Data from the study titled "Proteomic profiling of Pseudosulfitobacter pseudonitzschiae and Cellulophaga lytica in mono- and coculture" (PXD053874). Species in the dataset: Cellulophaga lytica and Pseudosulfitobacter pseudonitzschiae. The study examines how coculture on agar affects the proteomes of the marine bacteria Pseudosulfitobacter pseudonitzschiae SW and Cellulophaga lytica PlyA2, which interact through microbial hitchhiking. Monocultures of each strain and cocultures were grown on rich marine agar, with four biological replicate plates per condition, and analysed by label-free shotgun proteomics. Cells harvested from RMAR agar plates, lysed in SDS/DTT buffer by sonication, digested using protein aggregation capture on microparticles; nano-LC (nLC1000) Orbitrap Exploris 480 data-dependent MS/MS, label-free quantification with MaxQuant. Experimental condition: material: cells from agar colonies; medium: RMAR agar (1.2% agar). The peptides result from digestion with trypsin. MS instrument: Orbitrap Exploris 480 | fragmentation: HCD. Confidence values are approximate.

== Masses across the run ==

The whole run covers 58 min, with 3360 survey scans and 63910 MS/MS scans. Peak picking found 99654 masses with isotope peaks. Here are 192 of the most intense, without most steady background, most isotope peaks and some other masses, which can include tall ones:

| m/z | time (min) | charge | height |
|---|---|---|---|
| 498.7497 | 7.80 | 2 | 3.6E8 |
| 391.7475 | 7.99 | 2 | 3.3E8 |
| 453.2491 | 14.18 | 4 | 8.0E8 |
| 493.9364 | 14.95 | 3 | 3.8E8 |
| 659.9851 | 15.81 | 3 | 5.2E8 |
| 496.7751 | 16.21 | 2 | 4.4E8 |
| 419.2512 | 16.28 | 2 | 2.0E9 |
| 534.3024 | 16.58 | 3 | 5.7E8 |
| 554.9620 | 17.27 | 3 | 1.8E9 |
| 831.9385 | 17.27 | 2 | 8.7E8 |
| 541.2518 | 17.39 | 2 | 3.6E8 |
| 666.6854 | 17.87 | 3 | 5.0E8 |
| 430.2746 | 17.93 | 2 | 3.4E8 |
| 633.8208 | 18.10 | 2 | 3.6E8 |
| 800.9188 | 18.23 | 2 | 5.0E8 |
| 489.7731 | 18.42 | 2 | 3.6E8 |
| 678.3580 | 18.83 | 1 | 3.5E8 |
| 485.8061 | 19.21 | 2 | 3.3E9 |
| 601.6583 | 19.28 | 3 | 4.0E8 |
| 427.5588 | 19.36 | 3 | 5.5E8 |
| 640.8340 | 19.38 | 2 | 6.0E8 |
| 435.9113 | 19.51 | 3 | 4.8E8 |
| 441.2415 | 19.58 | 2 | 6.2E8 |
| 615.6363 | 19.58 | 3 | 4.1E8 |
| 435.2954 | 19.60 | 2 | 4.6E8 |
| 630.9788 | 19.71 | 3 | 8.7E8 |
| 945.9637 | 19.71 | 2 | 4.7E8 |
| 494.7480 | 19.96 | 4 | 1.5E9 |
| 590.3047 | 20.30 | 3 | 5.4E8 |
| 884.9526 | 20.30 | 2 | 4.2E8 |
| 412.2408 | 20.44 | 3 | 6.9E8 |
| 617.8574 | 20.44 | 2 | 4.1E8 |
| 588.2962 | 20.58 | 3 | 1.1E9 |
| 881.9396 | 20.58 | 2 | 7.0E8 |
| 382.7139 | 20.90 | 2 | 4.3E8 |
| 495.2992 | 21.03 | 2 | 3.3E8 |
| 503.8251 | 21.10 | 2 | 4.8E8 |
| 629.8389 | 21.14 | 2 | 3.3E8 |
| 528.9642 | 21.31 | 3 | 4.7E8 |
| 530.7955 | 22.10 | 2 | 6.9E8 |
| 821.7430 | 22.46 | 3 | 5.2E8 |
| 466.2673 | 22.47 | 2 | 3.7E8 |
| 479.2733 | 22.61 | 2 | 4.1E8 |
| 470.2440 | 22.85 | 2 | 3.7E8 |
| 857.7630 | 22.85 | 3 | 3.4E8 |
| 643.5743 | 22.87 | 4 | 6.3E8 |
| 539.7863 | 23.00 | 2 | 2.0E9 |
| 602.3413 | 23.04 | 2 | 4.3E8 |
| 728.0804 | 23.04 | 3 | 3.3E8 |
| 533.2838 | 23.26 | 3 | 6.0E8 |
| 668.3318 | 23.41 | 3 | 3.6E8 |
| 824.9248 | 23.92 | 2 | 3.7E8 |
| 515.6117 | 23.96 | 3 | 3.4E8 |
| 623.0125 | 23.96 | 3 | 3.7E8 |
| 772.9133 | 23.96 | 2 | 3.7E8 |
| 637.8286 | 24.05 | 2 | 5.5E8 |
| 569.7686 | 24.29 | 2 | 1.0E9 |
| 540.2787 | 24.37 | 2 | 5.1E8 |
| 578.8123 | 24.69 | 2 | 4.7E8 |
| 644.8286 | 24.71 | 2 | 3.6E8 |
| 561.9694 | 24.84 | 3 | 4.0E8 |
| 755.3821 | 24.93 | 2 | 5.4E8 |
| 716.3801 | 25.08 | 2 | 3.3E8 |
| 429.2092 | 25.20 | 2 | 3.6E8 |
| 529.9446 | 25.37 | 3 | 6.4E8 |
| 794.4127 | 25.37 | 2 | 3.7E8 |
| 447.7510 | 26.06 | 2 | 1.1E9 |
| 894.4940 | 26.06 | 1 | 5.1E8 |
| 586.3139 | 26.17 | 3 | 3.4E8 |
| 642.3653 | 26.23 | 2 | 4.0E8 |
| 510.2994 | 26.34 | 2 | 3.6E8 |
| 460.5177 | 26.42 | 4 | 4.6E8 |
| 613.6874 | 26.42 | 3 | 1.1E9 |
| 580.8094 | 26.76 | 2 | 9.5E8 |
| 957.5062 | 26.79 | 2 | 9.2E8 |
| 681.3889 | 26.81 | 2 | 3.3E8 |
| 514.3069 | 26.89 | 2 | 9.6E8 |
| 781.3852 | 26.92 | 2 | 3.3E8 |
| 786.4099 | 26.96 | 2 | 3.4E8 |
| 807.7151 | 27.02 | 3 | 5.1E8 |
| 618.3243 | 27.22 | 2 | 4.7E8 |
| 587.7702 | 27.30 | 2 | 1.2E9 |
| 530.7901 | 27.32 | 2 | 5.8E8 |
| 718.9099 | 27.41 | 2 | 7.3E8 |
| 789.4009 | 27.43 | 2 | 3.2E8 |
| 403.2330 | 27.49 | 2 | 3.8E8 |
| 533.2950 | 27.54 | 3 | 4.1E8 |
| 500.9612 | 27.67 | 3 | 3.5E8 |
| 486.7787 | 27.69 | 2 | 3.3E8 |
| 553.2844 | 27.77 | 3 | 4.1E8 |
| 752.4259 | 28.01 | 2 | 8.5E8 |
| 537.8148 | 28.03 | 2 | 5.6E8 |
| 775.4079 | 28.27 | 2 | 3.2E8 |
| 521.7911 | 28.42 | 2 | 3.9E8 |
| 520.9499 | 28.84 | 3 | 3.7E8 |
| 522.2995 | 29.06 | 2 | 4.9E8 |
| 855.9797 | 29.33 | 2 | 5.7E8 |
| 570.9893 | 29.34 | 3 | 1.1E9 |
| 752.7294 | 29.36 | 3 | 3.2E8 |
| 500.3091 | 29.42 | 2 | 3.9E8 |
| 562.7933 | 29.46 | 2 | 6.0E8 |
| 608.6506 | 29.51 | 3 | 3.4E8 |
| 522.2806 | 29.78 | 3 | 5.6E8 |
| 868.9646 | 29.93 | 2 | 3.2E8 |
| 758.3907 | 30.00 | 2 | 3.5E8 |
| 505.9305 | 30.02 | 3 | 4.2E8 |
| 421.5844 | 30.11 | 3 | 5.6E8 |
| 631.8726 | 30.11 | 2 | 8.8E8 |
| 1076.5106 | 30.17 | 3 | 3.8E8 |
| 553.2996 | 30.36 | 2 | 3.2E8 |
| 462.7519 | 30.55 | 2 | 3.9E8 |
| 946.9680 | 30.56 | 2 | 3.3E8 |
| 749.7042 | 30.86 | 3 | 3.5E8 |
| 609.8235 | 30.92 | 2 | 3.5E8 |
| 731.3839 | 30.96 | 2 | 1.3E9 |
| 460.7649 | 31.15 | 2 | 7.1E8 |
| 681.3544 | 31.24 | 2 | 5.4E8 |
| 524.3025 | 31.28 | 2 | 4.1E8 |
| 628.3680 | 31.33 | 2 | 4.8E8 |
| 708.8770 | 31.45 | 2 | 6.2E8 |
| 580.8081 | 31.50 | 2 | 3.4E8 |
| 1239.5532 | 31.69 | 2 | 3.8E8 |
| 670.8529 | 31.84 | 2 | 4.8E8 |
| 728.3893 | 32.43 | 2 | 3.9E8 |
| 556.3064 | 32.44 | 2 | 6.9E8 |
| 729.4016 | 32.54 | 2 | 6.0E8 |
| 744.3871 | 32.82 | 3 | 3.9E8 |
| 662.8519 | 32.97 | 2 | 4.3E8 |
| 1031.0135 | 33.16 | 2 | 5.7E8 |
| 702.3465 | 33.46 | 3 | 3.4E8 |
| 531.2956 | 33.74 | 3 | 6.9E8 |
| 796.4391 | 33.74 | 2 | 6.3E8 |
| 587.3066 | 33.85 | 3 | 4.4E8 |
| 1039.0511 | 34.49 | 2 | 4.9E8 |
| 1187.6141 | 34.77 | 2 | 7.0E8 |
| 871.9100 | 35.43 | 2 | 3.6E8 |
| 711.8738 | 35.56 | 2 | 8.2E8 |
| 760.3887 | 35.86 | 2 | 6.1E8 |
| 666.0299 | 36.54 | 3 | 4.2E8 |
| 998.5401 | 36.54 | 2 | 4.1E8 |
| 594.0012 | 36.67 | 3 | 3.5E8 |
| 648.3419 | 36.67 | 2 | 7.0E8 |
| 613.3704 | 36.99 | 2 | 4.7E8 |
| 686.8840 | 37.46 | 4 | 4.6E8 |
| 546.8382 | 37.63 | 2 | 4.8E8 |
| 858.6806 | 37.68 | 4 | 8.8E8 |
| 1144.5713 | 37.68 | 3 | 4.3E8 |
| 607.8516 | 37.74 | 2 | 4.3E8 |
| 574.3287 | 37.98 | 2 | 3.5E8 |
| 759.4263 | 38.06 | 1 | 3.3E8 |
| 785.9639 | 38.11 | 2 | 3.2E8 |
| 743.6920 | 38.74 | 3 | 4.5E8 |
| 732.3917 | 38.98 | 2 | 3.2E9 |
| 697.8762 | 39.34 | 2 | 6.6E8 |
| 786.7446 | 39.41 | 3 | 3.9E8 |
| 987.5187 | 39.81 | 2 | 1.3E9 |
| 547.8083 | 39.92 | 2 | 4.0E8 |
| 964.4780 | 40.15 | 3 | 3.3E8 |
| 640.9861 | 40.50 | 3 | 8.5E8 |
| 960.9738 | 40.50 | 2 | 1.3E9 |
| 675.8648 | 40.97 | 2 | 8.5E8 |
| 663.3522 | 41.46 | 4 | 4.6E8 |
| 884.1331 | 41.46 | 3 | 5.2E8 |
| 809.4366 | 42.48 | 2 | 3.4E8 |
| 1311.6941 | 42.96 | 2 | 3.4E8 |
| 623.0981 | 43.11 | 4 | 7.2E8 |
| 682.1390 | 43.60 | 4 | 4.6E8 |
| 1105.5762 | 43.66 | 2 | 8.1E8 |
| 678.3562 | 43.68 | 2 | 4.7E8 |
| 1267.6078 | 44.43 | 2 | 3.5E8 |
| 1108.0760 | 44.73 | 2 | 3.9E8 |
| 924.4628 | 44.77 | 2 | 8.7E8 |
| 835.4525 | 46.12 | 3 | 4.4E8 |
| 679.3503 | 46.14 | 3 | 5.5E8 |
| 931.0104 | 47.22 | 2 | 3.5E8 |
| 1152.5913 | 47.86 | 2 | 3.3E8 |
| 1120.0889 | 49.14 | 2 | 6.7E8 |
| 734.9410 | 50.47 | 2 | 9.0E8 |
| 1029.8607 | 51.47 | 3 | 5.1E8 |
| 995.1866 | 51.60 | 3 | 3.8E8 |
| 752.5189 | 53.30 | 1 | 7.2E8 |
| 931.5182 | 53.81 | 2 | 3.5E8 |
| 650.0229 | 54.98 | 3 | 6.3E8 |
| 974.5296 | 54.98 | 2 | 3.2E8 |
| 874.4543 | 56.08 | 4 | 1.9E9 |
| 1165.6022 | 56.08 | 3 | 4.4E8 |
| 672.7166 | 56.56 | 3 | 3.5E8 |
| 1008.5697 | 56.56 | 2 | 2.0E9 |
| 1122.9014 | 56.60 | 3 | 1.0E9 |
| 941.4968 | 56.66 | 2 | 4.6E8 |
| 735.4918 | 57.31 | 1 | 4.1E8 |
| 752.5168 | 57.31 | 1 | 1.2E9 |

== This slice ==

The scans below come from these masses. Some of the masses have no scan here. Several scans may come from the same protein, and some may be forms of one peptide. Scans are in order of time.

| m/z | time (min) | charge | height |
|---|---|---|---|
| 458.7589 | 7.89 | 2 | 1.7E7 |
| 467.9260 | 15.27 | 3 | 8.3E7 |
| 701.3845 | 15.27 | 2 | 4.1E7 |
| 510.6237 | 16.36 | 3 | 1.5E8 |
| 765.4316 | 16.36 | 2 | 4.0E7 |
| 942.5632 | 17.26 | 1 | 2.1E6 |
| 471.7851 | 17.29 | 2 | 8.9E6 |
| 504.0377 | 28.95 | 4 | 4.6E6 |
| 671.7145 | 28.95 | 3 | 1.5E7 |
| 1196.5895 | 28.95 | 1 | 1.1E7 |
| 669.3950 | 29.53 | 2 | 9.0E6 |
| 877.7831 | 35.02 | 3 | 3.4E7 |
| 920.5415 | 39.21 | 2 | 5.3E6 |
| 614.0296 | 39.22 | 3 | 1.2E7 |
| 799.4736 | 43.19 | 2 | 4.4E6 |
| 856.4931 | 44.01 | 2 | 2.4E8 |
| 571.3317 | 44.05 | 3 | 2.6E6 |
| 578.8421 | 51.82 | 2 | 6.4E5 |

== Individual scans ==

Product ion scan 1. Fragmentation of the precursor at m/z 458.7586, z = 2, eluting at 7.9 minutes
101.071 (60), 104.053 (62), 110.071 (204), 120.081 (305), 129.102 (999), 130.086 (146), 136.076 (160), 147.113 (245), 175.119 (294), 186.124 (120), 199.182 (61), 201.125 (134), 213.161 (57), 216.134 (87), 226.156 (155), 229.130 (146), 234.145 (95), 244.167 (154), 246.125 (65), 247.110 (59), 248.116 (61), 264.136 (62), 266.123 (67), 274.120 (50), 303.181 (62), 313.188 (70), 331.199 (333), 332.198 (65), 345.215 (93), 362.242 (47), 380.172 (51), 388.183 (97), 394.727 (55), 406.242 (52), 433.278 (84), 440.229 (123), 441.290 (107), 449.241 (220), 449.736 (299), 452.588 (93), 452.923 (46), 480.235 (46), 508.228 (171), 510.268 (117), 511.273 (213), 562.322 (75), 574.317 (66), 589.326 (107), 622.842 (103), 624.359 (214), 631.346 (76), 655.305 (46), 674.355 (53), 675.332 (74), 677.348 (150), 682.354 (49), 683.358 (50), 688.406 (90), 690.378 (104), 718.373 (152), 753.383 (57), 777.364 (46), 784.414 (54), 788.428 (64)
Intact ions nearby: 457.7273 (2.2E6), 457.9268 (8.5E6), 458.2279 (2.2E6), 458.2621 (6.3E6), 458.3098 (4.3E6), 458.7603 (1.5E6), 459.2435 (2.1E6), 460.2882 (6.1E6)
Suggested sequence: KIVDEANK
Reliability: 75%
Peak annotations: 129.102: y1-18, 130.086: y1-17, 147.113: y1, 332.198: y3, 675.332: y6, 753.383: b7-17, 788.428: y7

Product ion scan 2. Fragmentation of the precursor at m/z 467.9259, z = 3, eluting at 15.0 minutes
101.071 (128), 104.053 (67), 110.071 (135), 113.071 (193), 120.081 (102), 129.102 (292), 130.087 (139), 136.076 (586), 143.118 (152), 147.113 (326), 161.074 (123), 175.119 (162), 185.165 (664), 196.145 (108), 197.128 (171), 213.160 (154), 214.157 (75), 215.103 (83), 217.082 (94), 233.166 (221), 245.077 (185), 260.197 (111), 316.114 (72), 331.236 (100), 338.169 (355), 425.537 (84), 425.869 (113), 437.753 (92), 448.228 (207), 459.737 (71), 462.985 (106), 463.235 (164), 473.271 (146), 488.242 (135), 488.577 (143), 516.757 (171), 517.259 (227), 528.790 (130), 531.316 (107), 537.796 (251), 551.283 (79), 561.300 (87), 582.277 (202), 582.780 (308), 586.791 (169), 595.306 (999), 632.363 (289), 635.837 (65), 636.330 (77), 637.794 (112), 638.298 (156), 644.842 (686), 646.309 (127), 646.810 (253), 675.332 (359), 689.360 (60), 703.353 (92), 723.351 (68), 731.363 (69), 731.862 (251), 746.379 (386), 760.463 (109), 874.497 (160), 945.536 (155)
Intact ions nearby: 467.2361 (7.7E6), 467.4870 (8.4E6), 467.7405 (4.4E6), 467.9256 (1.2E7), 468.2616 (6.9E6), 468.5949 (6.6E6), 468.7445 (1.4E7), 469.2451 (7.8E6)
Suggested sequence: IVDEANKTAEALK
Reliability: 99%
Peak annotations: 129.102: y1-18, 130.087: y1-17, 147.113: y1, 185.165: a2, 213.160: b2, 215.103: int(VD), 217.082: int(DE-28), 245.077: int(DE), 260.197: y2, 316.114: int(DEA), 331.236: y3, 437.753: y8(2+), 463.235: b9-17(2+), 473.271: y9(2+), 528.790: y10-18(2+), 531.316: y5, 537.796: y10(2+), 586.791: y11-17(2+), 595.306: y11(2+), 632.363: y6, 635.837: y12-18(2+), 636.330: y12-17(2+), 644.842: y12(2+), 760.463: y7, 874.497: y8, 945.536: y9

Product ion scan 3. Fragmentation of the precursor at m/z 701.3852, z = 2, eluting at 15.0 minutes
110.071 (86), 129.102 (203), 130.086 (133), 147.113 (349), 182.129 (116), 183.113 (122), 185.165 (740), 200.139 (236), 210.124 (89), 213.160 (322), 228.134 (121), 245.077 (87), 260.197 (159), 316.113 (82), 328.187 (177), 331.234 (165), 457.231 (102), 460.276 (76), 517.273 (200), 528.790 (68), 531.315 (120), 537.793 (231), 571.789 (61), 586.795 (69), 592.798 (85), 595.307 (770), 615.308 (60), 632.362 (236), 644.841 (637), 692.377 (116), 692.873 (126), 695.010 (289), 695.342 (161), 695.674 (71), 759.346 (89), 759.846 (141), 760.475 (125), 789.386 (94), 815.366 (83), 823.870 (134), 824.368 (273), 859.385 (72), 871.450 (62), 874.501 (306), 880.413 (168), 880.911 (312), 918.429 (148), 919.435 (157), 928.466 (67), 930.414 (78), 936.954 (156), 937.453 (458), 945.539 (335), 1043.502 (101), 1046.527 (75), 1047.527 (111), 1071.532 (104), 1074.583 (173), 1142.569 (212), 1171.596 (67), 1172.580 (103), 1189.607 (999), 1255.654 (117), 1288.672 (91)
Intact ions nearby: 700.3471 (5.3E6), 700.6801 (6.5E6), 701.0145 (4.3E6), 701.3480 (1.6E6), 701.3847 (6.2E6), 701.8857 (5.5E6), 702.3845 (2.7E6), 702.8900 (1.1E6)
The same neutral mass as scan 2, in a different charge state and at about the same time. Shared peaks include that scan's y3, y5, y6, y8, y9, y10(2+), y11(2+) and y12(2+).
Suggested sequence: IVDEANKTAEALK
Reliability: 99%
Peak annotations: 129.102: y1-18, 130.086: y1-17, 147.113: y1, 185.165: a2, 213.160: b2, 245.077: int(DE), 260.197: y2, 316.113: int(DEA), 328.187: b3, 331.234: y3, 457.231: b4, 460.276: y4, 528.790: y10-18(2+), 531.315: y5, 537.793: y10(2+), 571.789: b11(2+), 586.795: y11-17(2+), 595.307: y11(2+), 632.362: y6, 644.841: y12(2+), 692.377: parent-18(2+), 692.873: parent-17(2+), 871.450: b8, 874.501: y8, 945.539: y9, 1071.532: b10, 1074.583: y10, 1142.569: b11, 1171.596: y11-18, 1172.580: y11-17, 1189.607: y11, 1255.654: b12, 1288.672: y12

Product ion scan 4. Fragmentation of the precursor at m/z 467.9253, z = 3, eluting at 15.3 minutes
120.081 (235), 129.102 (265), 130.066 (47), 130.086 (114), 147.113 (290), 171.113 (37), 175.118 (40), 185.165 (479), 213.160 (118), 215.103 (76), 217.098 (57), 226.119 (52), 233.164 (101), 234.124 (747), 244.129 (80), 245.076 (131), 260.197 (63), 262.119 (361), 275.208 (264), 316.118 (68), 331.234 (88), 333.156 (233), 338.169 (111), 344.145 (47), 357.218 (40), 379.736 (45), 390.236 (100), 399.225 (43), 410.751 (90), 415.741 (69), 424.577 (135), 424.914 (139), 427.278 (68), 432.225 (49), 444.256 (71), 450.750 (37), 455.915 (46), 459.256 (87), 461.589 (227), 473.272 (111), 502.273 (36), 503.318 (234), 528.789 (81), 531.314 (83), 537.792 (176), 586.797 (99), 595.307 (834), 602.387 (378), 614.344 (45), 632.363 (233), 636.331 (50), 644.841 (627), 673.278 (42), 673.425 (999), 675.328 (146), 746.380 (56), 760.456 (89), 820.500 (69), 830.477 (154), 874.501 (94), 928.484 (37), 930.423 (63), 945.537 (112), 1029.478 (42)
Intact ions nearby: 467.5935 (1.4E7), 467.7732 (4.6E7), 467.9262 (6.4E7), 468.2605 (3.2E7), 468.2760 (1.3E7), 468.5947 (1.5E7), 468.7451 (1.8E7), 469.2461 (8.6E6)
The same neutral mass as scan 3, in a different charge state and at about the same time. The peaks in common include scan 3's y3, y5, y6, y8, y9, y10(2+), y11(2+) and y12(2+).
Suggested sequence: IVDEANKTAEALK
Reliability: 99%
Peak annotations: 129.102: y1-18, 130.086: y1-17, 147.113: y1, 185.165: a2, 213.160: b2, 260.197: y2, 331.234: y3, 344.145: int(VDE), 473.272: y9(2+), 528.789: y10-18(2+), 531.314: y5, 537.792: y10(2+), 586.797: y11-17(2+), 595.307: y11(2+), 632.363: y6, 636.331: y12-17(2+), 644.841: y12(2+), 760.456: y7, 874.501: y8, 945.537: y9
Probable co-eluting peptide: NFAVIDKK [z=2] - 262.119: b2, 275.208: y2, 333.156: b3, 390.236: y3, 432.225: b4, 503.318: y4, 602.387: y5, 673.425: y6

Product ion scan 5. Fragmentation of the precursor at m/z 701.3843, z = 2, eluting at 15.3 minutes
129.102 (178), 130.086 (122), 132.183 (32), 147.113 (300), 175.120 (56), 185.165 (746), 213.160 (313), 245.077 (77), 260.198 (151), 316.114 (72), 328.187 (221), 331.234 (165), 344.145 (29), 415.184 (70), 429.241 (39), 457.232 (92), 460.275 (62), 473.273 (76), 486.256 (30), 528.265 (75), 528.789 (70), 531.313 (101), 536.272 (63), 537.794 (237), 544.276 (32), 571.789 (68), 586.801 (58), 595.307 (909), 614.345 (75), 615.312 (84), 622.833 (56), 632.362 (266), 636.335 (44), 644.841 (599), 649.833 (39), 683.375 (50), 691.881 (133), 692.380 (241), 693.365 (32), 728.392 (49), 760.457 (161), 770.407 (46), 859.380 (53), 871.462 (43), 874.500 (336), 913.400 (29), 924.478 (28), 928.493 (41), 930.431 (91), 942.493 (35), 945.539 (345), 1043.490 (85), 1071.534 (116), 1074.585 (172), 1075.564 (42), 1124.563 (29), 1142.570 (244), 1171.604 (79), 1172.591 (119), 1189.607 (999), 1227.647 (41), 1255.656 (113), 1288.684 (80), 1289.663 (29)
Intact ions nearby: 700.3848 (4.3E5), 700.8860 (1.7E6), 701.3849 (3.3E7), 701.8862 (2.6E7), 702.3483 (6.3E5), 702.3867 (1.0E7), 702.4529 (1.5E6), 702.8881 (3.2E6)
Same neutral mass as scan 4, in a different charge state and at about the same time. Recurring here: that scan's y6, y7, y8, y9, y9(2+), y10(2+), y11(2+) and y12(2+).
Suggested sequence: IVDEANKTAEALK
Reliability: 99%
Peak annotations: 129.102: y1-18, 130.086: y1-17, 147.113: y1, 185.165: a2, 213.160: b2, 245.077: int(DE), 260.198: y2, 316.114: int(DEA), 328.187: b3, 331.234: y3, 344.145: int(VDE), 415.184: int(VDEA), 429.241: y8-17(2+), 457.232: b4, 460.275: y4, 473.273: y9(2+), 528.265: b5, 528.789: y10-18(2+), 531.313: y5, 536.272: b10(2+), 537.794: y10(2+), 571.789: b11(2+), 595.307: y11(2+), 614.345: y6-18, 632.362: y6, 644.841: y12(2+), 692.380: parent-18(2+), 760.457: y7, 770.407: b7, 874.500: y8, 924.478: b9-18, 942.493: b9, 945.539: y9, 1071.534: b10, 1074.585: y10, 1124.563: b11-18, 1142.570: b11, 1171.604: y11-18, 1172.591: y11-17, 1189.607: y11, 1255.656: b12, 1288.684: y12

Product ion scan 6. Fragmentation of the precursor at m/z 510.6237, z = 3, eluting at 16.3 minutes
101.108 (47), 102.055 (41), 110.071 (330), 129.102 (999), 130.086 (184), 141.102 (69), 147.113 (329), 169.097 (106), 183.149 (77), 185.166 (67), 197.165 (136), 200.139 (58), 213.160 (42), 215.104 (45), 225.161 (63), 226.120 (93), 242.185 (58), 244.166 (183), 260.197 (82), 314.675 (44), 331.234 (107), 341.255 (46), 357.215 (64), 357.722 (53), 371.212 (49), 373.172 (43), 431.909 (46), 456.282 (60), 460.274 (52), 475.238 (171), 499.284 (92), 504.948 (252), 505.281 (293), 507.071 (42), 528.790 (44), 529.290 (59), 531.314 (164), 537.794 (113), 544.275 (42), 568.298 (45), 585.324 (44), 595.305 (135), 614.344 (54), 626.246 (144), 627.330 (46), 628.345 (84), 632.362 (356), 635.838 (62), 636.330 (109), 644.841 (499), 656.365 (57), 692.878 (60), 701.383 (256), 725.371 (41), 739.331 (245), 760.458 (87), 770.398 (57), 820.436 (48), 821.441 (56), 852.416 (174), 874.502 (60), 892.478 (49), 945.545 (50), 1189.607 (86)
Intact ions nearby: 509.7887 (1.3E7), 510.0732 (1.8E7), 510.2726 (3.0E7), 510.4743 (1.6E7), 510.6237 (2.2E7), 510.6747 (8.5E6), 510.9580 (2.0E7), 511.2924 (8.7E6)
Against scan 2, this peptide measures about 128.09 Da heavier. The peaks in common include that scan's y5, y6, y7, y8, y9, y10(2+), y11(2+) and y12(2+). Shifted by that mass: that scan's b2 to 341.255 (b3 here).
Suggested sequence: KIVDEANKTAEALK
Reliability: 99%
Peak annotations: 101.108: a1, 102.055: E immonium, 129.102: y1-18, 130.086: y1-17, 147.113: y1, 185.166: int(IV-28), 213.160: int(IV), 215.104: int(VD), 225.161: b2-17, 242.185: b2, 260.197: y2, 331.234: y3, 341.255: b3, 373.172: int(TAEA), 456.282: b4, 460.274: y4, 504.948: parent-17(3+), 505.281: parent-17(3+) 13C, 528.790: y10-18(2+), 531.314: y5, 537.794: y10(2+), 568.298: b5-17, 585.324: b5, 595.305: y11(2+), 632.362: y6, 635.838: b12(2+), 636.330: y12-17(2+), 644.841: y12(2+), 656.365: b6, 701.383: y13(2+), 760.458: y7, 770.398: b7, 874.502: y8, 945.545: y9, 1189.607: y11

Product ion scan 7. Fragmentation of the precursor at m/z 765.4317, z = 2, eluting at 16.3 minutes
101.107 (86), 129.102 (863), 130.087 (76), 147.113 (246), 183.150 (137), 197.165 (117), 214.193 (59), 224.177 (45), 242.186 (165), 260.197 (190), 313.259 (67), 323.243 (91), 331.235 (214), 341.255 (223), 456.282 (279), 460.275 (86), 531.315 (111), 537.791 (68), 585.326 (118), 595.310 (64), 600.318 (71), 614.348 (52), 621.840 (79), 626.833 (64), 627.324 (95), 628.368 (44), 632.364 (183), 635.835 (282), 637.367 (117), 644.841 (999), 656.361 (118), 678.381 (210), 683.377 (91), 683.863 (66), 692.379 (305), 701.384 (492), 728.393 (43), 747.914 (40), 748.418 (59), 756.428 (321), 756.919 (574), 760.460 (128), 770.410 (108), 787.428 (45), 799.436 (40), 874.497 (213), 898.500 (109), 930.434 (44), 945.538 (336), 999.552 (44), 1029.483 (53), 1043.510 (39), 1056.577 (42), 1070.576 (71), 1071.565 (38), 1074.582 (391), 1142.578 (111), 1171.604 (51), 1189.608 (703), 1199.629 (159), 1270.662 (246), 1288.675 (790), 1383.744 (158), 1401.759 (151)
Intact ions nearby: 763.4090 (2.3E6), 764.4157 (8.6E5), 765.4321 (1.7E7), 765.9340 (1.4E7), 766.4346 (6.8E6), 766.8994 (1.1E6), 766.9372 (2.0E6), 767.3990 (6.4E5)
Same neutral mass as scan 6, at another charge and at about the same time. The peaks in common include that scan's y7, y8, y9, y10(2+), y11, y11(2+), y12(2+) and y13(2+).
Suggested sequence: KIVDEANKTAEALK
Reliability: 99%
Peak annotations: 101.107: a1, 129.102: y1-18, 130.087: y1-17, 147.113: y1, 214.193: a2, 224.177: b2-18, 242.186: b2, 260.197: y2, 313.259: a3, 323.243: b3-18, 331.235: y3, 341.255: b3, 456.282: b4, 460.275: y4, 531.315: y5, 537.791: y10(2+), 585.326: b5, 595.310: y11(2+), 600.318: b11(2+), 614.348: y6-18, 626.833: b12-18(2+), 627.324: b12-17(2+), 628.368: a6, 632.364: y6, 635.835: b12(2+), 644.841: y12(2+), 656.361: b6, 683.377: b13-18(2+), 683.863: b13-17(2+), 692.379: b13(2+), 701.384: y13(2+), 756.428: parent-18(2+), 756.919: parent-17(2+), 760.460: y7, 770.410: b7, 874.497: y8, 898.500: b8, 945.538: y9, 999.552: b9, 1056.577: y10-18, 1070.576: b10, 1074.582: y10, 1171.604: y11-18, 1189.608: y11, 1199.629: b11, 1270.662: b12, 1288.675: y12, 1383.744: b13, 1401.759: y13

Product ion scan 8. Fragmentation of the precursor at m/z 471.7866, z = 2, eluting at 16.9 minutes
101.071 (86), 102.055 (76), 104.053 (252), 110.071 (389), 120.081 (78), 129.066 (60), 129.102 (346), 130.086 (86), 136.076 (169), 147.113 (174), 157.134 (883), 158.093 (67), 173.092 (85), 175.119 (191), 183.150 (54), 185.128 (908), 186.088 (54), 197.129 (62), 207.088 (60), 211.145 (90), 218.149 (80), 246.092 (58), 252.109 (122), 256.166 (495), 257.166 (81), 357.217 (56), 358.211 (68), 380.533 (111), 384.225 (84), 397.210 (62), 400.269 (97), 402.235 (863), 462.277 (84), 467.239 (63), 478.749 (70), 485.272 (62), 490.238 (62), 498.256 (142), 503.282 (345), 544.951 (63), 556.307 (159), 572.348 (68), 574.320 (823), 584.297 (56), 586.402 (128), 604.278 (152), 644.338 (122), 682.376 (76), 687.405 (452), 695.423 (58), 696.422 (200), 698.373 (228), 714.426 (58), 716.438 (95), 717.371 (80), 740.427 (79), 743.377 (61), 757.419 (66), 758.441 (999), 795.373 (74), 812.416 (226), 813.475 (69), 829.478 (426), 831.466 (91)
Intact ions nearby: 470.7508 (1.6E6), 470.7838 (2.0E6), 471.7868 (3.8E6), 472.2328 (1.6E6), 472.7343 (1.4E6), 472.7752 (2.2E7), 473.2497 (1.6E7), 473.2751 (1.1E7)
Suggested sequence: LAALATPSAK
Reliability: 99%
Peak annotations: 129.102: y1-18, 130.086: y1-17, 147.113: y1, 157.134: a2, 173.092: int(AT), 185.128: b2, 218.149: y2, 256.166: b3, 384.225: y4-18, 402.235: y4, 485.272: y5-18, 503.282: y5, 556.307: y6-18, 574.320: y6, 687.405: y7, 740.427: y8-18, 758.441: y8, 829.478: y9

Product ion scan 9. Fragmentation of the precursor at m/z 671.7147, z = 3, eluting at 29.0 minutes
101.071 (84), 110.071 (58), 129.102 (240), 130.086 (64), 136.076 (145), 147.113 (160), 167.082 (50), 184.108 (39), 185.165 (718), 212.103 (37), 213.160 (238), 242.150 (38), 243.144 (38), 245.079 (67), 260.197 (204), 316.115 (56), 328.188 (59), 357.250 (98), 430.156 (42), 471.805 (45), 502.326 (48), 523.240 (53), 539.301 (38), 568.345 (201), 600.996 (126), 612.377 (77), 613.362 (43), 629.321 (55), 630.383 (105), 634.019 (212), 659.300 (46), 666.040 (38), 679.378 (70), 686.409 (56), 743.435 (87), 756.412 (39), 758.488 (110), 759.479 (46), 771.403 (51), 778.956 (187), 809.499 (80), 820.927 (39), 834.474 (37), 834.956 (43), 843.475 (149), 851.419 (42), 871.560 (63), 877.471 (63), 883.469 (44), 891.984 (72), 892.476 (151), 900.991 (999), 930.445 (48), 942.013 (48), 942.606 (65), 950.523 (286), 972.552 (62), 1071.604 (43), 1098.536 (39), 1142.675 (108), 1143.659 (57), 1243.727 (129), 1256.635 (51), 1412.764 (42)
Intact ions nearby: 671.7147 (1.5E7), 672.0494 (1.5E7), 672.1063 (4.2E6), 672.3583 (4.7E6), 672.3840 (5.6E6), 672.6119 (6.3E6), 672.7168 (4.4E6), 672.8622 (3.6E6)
Relative to scan 2, this peptide measures about 611.37 Da heavier. Shared peaks include scan 2's b2, y1 and y2. Moved by the same mass, divided by the ion's charge: scan 2's y3 to 942.606 (y8 here), y5 to 1142.675 (y10 here), y6 to 1243.727 (y11 here), y8(2+) to 743.435 (y13(2+) here), y9(2+) to 778.956 (y14(2+) here).
Suggested sequence: IVDEANKTAEALKQLEIK
Reliability: 99%
Peak annotations: 101.071: Q immonium, 129.102: y1-18, 130.086: y1-17, 147.113: y1, 185.165: a2, 213.160: b2, 242.150: int(QL), 243.144: int(NK), 245.079: int(DE), 260.197: y2, 316.115: int(DEA), 328.188: b3, 430.156: int(DEAN), 471.805: y8(2+), 502.326: y4, 600.996: y16(3+), 612.377: y5-18, 613.362: y5-17, 630.383: y5, 634.019: y17(3+), 666.040: parent-17(3+), 686.409: y12(2+), 743.435: y13(2+), 756.412: b14(2+), 758.488: y6, 778.956: y14(2+), 834.474: y15-18(2+), 834.956: y15-17(2+), 843.475: y15(2+), 871.560: y7, 877.471: b16(2+), 891.984: y16-18(2+), 892.476: y16-17(2+), 900.991: y16(2+), 942.013: y17-17(2+), 942.606: y8, 950.523: y17(2+), 1142.675: y10, 1243.727: y11

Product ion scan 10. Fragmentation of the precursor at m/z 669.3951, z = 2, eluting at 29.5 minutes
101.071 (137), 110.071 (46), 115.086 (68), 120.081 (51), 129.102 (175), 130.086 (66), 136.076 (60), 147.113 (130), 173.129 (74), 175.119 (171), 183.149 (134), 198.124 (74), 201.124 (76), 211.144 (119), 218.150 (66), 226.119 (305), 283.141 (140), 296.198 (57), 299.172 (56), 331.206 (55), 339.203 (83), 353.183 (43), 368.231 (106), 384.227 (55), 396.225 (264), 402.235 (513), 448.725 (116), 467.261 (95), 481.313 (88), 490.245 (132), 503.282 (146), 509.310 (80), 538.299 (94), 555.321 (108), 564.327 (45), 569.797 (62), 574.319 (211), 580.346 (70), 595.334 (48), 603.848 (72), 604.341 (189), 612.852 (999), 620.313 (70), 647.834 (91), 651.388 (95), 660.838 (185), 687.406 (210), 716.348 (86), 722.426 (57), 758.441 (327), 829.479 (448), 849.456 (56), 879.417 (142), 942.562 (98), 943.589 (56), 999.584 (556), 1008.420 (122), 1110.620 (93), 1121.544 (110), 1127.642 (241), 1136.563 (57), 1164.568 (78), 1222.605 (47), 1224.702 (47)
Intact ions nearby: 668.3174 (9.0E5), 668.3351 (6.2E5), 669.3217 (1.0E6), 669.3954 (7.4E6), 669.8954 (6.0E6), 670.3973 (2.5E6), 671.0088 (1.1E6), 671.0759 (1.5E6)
Against scan 8, this peptide measures about 395.22 Da heavier. The peaks in common include that scan's y1, y2, y4, y5, y6, y7, y8 and y9. Moved by the same mass: scan 8's b2 to 580.346 (b6 here), b3 to 651.388 (b7 here).
Suggested sequence: IPQGLAALATPSAK
Reliability: 99%
Peak annotations: 101.071: Q immonium, 129.102: y1-18, 130.086: y1-17, 147.113: y1, 183.149: a2, 198.124: int(PQ-28), 201.124: y2-17, 211.144: b2, 218.150: y2, 226.119: int(PQ), 283.141: int(PQG), 299.172: int(QGL), 339.203: b3, 368.231: a4, 384.227: y4-18, 396.225: b4, 402.235: y4, 467.261: int(PQGLA), 481.313: a5, 503.282: y5, 509.310: b5, 538.299: int(PQGLAA), 555.321: y12-18(2+), 564.327: y12(2+), 574.319: y6, 580.346: b6, 603.848: y13-18(2+), 604.341: y13-17(2+), 612.852: y13(2+), 651.388: b7, 687.406: y7, 758.441: y8, 829.479: y9, 942.562: y10, 999.584: y11, 1110.620: y12-17, 1127.642: y12, 1224.702: y13

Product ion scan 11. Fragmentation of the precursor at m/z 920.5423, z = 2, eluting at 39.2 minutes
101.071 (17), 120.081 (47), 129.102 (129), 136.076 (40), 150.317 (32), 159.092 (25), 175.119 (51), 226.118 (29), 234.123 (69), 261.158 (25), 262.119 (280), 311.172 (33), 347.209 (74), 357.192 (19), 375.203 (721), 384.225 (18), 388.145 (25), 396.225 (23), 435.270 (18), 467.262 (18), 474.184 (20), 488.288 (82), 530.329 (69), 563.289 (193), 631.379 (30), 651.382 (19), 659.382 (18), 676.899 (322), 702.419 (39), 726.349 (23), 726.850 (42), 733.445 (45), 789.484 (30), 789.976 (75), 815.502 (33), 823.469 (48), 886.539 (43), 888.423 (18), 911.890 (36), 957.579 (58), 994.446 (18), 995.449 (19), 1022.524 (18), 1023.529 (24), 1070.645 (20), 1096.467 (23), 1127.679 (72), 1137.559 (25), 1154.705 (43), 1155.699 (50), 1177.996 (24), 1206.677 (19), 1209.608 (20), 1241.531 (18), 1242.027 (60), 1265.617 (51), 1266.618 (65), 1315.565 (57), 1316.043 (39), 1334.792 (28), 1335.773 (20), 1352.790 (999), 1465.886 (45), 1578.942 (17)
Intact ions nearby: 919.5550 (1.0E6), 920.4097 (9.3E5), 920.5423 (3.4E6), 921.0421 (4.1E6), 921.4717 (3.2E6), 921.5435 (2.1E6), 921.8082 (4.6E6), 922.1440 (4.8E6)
Suggested sequence: NFLIPQGLAALATPSAKK
Reliability: 99%
Peak annotations: 101.071: Q immonium, 120.081: F immonium, 129.102: y1-18, 226.118: int(PQ), 234.123: a2, 261.158: int(FL), 262.119: b2, 347.209: a3, 357.192: b3-18, 375.203: b3, 384.225: int(PSAK), 396.225: int(IPQG), 467.262: int(PQGLA), 488.288: b4, 530.329: y5, 631.379: y6, 676.899: y14(2+), 702.419: y7, 733.445: y15(2+), 789.976: y16(2+), 815.502: y8, 886.539: y9, 957.579: y10, 1070.645: y11, 1127.679: y12, 1334.792: y14-18, 1335.773: y14-17, 1352.790: y14, 1465.886: y15, 1578.942: y16

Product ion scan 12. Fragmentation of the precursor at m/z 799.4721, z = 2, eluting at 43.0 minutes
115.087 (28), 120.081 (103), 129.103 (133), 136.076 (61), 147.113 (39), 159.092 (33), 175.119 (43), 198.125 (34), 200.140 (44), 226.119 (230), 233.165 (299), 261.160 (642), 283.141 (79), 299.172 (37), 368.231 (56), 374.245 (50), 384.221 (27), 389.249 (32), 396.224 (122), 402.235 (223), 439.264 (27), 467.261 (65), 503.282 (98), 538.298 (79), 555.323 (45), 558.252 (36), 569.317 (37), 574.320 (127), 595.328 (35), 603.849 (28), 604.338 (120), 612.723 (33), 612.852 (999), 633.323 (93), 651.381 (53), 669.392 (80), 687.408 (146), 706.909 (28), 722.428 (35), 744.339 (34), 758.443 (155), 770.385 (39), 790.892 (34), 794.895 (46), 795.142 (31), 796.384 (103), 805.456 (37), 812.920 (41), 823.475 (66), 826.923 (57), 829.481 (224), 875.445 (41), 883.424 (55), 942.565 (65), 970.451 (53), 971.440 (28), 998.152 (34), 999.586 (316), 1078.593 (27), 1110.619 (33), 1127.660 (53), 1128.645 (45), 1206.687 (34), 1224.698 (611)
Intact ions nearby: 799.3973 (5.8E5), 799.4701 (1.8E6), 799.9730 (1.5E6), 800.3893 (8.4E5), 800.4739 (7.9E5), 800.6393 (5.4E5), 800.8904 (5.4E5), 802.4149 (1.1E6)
Compared with scan 10, this peptide measures about 260.15 Da heavier. Recurring here: that scan's y6, y7, y8, y9, y10, y11, y13 and y13(2+).
Suggested sequence: FLIPQGLAALATPSAK
Reliability: 99%
Peak annotations: 120.081: F immonium, 129.103: y1-18, 147.113: y1, 198.125: int(PQ-28), 200.140: y2-18, 226.119: int(PQ), 233.165: a2, 261.160: b2, 283.141: int(PQG), 299.172: int(QGL), 374.245: b3, 384.221: y4-18, 396.224: int(IPQG), 402.235: y4, 467.261: int(PQGLA), 503.282: y5, 538.298: int(PQGLAA), 555.323: y12-18(2+), 574.320: y6, 603.849: y13-18(2+), 604.338: y13-17(2+), 612.852: y13(2+), 669.392: y14(2+), 687.408: y7, 758.443: y8, 823.475: b8-17, 829.481: y9, 942.565: y10, 999.586: y11, 1110.619: y12-17, 1206.687: y13-18, 1224.698: y13

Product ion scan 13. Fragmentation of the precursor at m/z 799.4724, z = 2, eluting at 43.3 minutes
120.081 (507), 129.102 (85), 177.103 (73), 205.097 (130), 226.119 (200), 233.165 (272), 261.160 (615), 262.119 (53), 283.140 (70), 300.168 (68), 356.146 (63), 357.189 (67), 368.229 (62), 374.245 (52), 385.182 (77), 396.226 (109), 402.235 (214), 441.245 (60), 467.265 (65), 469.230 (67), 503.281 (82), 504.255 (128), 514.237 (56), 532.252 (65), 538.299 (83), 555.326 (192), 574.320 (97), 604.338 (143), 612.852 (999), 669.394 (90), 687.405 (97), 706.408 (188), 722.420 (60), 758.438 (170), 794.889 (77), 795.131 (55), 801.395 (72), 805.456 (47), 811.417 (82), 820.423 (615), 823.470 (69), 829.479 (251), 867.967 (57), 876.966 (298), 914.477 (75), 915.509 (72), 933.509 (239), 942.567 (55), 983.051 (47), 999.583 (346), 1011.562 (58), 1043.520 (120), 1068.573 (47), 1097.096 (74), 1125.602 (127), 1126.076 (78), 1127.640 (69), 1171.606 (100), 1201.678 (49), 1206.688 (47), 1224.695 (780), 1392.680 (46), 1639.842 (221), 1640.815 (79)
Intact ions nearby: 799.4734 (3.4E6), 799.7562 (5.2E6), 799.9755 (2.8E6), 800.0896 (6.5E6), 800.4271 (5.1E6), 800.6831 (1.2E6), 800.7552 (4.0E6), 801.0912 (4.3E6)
Same precursor as scan 12 and at about the same time. The peaks in common include scan 12's y7, y8, y9, y10, y11, y13, y13(2+) and y14(2+).
Suggested sequence: FLIPQGLAALATPSAK
Reliability: 99%
Peak annotations: 120.081: F immonium, 129.102: y1-18, 226.119: int(PQ), 233.165: a2, 261.160: b2, 283.140: int(PQG), 374.245: b3, 396.226: int(IPQG), 402.235: y4, 467.265: int(PQGLA), 503.281: y5, 538.299: int(PQGLAA), 555.326: y12-18(2+), 574.320: y6, 604.338: y13-17(2+), 612.852: y13(2+), 669.394: y14(2+), 687.405: y7, 758.438: y8, 823.470: b8-17, 829.479: y9, 942.567: y10, 999.583: y11, 1127.640: y12, 1206.688: y13-18, 1224.695: y13

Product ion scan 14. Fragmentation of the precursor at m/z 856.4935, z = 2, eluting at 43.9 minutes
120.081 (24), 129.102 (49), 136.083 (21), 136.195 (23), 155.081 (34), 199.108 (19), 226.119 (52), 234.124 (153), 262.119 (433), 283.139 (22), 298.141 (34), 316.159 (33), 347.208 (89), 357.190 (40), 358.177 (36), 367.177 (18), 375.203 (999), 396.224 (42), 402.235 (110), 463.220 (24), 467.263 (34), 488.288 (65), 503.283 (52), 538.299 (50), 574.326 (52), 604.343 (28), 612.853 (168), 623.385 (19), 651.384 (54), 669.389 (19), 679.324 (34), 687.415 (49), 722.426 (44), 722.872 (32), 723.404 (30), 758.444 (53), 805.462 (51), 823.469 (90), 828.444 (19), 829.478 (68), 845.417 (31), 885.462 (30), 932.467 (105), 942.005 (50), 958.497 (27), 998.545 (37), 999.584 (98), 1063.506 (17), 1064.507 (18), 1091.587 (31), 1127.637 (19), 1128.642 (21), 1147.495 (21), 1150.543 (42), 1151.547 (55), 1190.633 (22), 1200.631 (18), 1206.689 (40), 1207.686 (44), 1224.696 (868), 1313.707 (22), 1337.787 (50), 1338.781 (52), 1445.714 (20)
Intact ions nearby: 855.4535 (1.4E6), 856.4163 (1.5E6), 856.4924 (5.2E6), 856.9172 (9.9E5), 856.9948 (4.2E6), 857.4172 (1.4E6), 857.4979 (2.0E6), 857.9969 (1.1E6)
Against scan 13, this peptide measures about 114.04 Da heavier. The peaks in common include that scan's y6, y8, y9, y11, y12, y13, y13(2+) and y14(2+). Shifted by that mass: scan 13's b2 to 375.203 (b3 here), b3 to 488.288 (b4 here).
Suggested sequence: NFLIPQGLAALATPSAK
Reliability: 99%
Peak annotations: 120.081: F immonium, 129.102: y1-18, 199.108: int(TP), 226.119: int(PQ), 234.124: a2, 262.119: b2, 283.139: int(PQG), 347.208: a3, 357.190: b3-18, 358.177: b3-17, 375.203: b3, 396.224: int(IPQG), 402.235: y4, 467.263: int(PQGLA), 488.288: b4, 503.283: y5, 538.299: int(PQGLAA), 574.326: y6, 604.343: y13-17(2+), 612.853: y13(2+), 669.389: y14(2+), 758.444: y8, 829.478: y9, 999.584: y11, 1127.637: y12, 1128.642: y12 13C, 1206.689: y13-18, 1207.686: y13-18 13C, 1224.696: y13, 1337.787: y14, 1338.781: y14 13C
Probable co-eluting peptide: DTVFVSMPGVPFEMR [z=2] - 463.220: b4, 679.324: y5, 932.467: y8, 1063.506: y9, 1150.543: y10

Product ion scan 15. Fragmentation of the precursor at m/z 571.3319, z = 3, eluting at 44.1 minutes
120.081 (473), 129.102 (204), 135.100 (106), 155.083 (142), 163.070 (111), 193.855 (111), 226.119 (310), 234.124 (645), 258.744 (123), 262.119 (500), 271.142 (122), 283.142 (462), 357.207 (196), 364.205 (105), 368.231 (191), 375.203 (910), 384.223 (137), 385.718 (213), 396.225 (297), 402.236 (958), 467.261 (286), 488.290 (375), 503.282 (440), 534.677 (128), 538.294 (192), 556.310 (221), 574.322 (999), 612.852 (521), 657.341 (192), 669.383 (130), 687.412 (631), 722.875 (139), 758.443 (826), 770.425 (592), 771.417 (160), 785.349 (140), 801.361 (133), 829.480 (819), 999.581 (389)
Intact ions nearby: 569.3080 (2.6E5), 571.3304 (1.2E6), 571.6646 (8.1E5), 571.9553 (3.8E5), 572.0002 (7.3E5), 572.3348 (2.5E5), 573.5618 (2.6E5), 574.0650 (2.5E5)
Same neutral mass as scan 14, at another charge and at about the same time. Recurring here: that scan's b4, y4, y5, y6, y8, y9, y11 and y13(2+).
Suggested sequence: NFLIPQGLAALATPSAK
Reliability: 99%
Peak annotations: 120.081: F immonium, 129.102: y1-18, 226.119: int(PQ), 234.124: a2, 262.119: b2, 283.142: int(PQG), 375.203: b3, 384.223: y4-18, 396.225: int(IPQG), 402.236: y4, 467.261: int(PQGLA), 488.290: b4, 503.282: y5, 556.310: y6-18, 574.322: y6, 612.852: y13(2+), 687.412: y7, 758.443: y8, 770.425: b7, 829.480: y9, 999.581: y11

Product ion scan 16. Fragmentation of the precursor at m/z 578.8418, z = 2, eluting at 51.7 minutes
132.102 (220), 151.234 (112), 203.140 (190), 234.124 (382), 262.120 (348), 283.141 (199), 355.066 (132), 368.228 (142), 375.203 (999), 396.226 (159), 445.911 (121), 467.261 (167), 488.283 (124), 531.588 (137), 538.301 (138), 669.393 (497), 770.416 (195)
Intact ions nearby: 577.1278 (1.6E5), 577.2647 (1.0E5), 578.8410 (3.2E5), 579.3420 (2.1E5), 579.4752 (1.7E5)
Compared with scan 14, the neutral mass is about 555.30 Da lighter. Recurring here: that scan's b2, b3 and b4. Moved by the same mass: that scan's y8 to 203.140 (y2 here), y13 to 669.393 (y7 here).
Suggested sequence: NFLIPQGLAAL
Reliability: 99%
Peak annotations: 132.102: y1, 203.140: y2, 234.124: a2, 262.120: b2, 283.141: int(PQG), 375.203: b3, 396.226: int(IPQG), 467.261: int(PQGLA), 488.283: b4, 538.301: int(PQGLAA), 669.393: y7, 770.416: b7

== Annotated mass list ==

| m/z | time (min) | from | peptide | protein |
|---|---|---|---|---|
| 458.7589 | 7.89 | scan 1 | KIVDEANK (uncertain) | rplI, if the peptide is right |
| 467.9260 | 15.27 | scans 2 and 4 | IVDEANKTAEALK | rplI |
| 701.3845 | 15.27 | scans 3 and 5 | IVDEANKTAEALK | rplI |
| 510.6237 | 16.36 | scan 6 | KIVDEANKTAEALK | rplI |
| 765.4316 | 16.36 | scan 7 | KIVDEANKTAEALK | rplI |
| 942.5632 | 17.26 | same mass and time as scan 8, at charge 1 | LAALATPSAK | rplI |
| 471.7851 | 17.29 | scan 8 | LAALATPSAK | rplI |
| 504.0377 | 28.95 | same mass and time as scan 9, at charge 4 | IVDEANKTAEALKQLEIK | rplI |
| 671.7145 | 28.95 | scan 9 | IVDEANKTAEALKQLEIK | rplI |
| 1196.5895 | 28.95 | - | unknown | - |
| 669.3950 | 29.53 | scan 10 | IPQGLAALATPSAK | rplI |
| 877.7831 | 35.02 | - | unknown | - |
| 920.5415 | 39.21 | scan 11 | NFLIPQGLAALATPSAKK | rplI |
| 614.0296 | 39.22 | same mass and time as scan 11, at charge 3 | NFLIPQGLAALATPSAKK | rplI |
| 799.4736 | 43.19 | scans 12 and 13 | FLIPQGLAALATPSAK | rplI |
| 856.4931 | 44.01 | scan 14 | NFLIPQGLAALATPSAK | rplI |
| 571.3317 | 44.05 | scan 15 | NFLIPQGLAALATPSAK | rplI |
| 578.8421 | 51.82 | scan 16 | NFLIPQGLAAL | rplI |

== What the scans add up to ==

- Scans 2, 3, 4, 5, 6, 7, 8, 9, 10, 11, 12, 13, 14, 15 and 16: 9 peptides of Large ribosomal subunit protein bL9 (rplI, F0RHN5). These scans cover residues 28-45 and 60-78 of its 150 residues. Scan 1 may belong here too.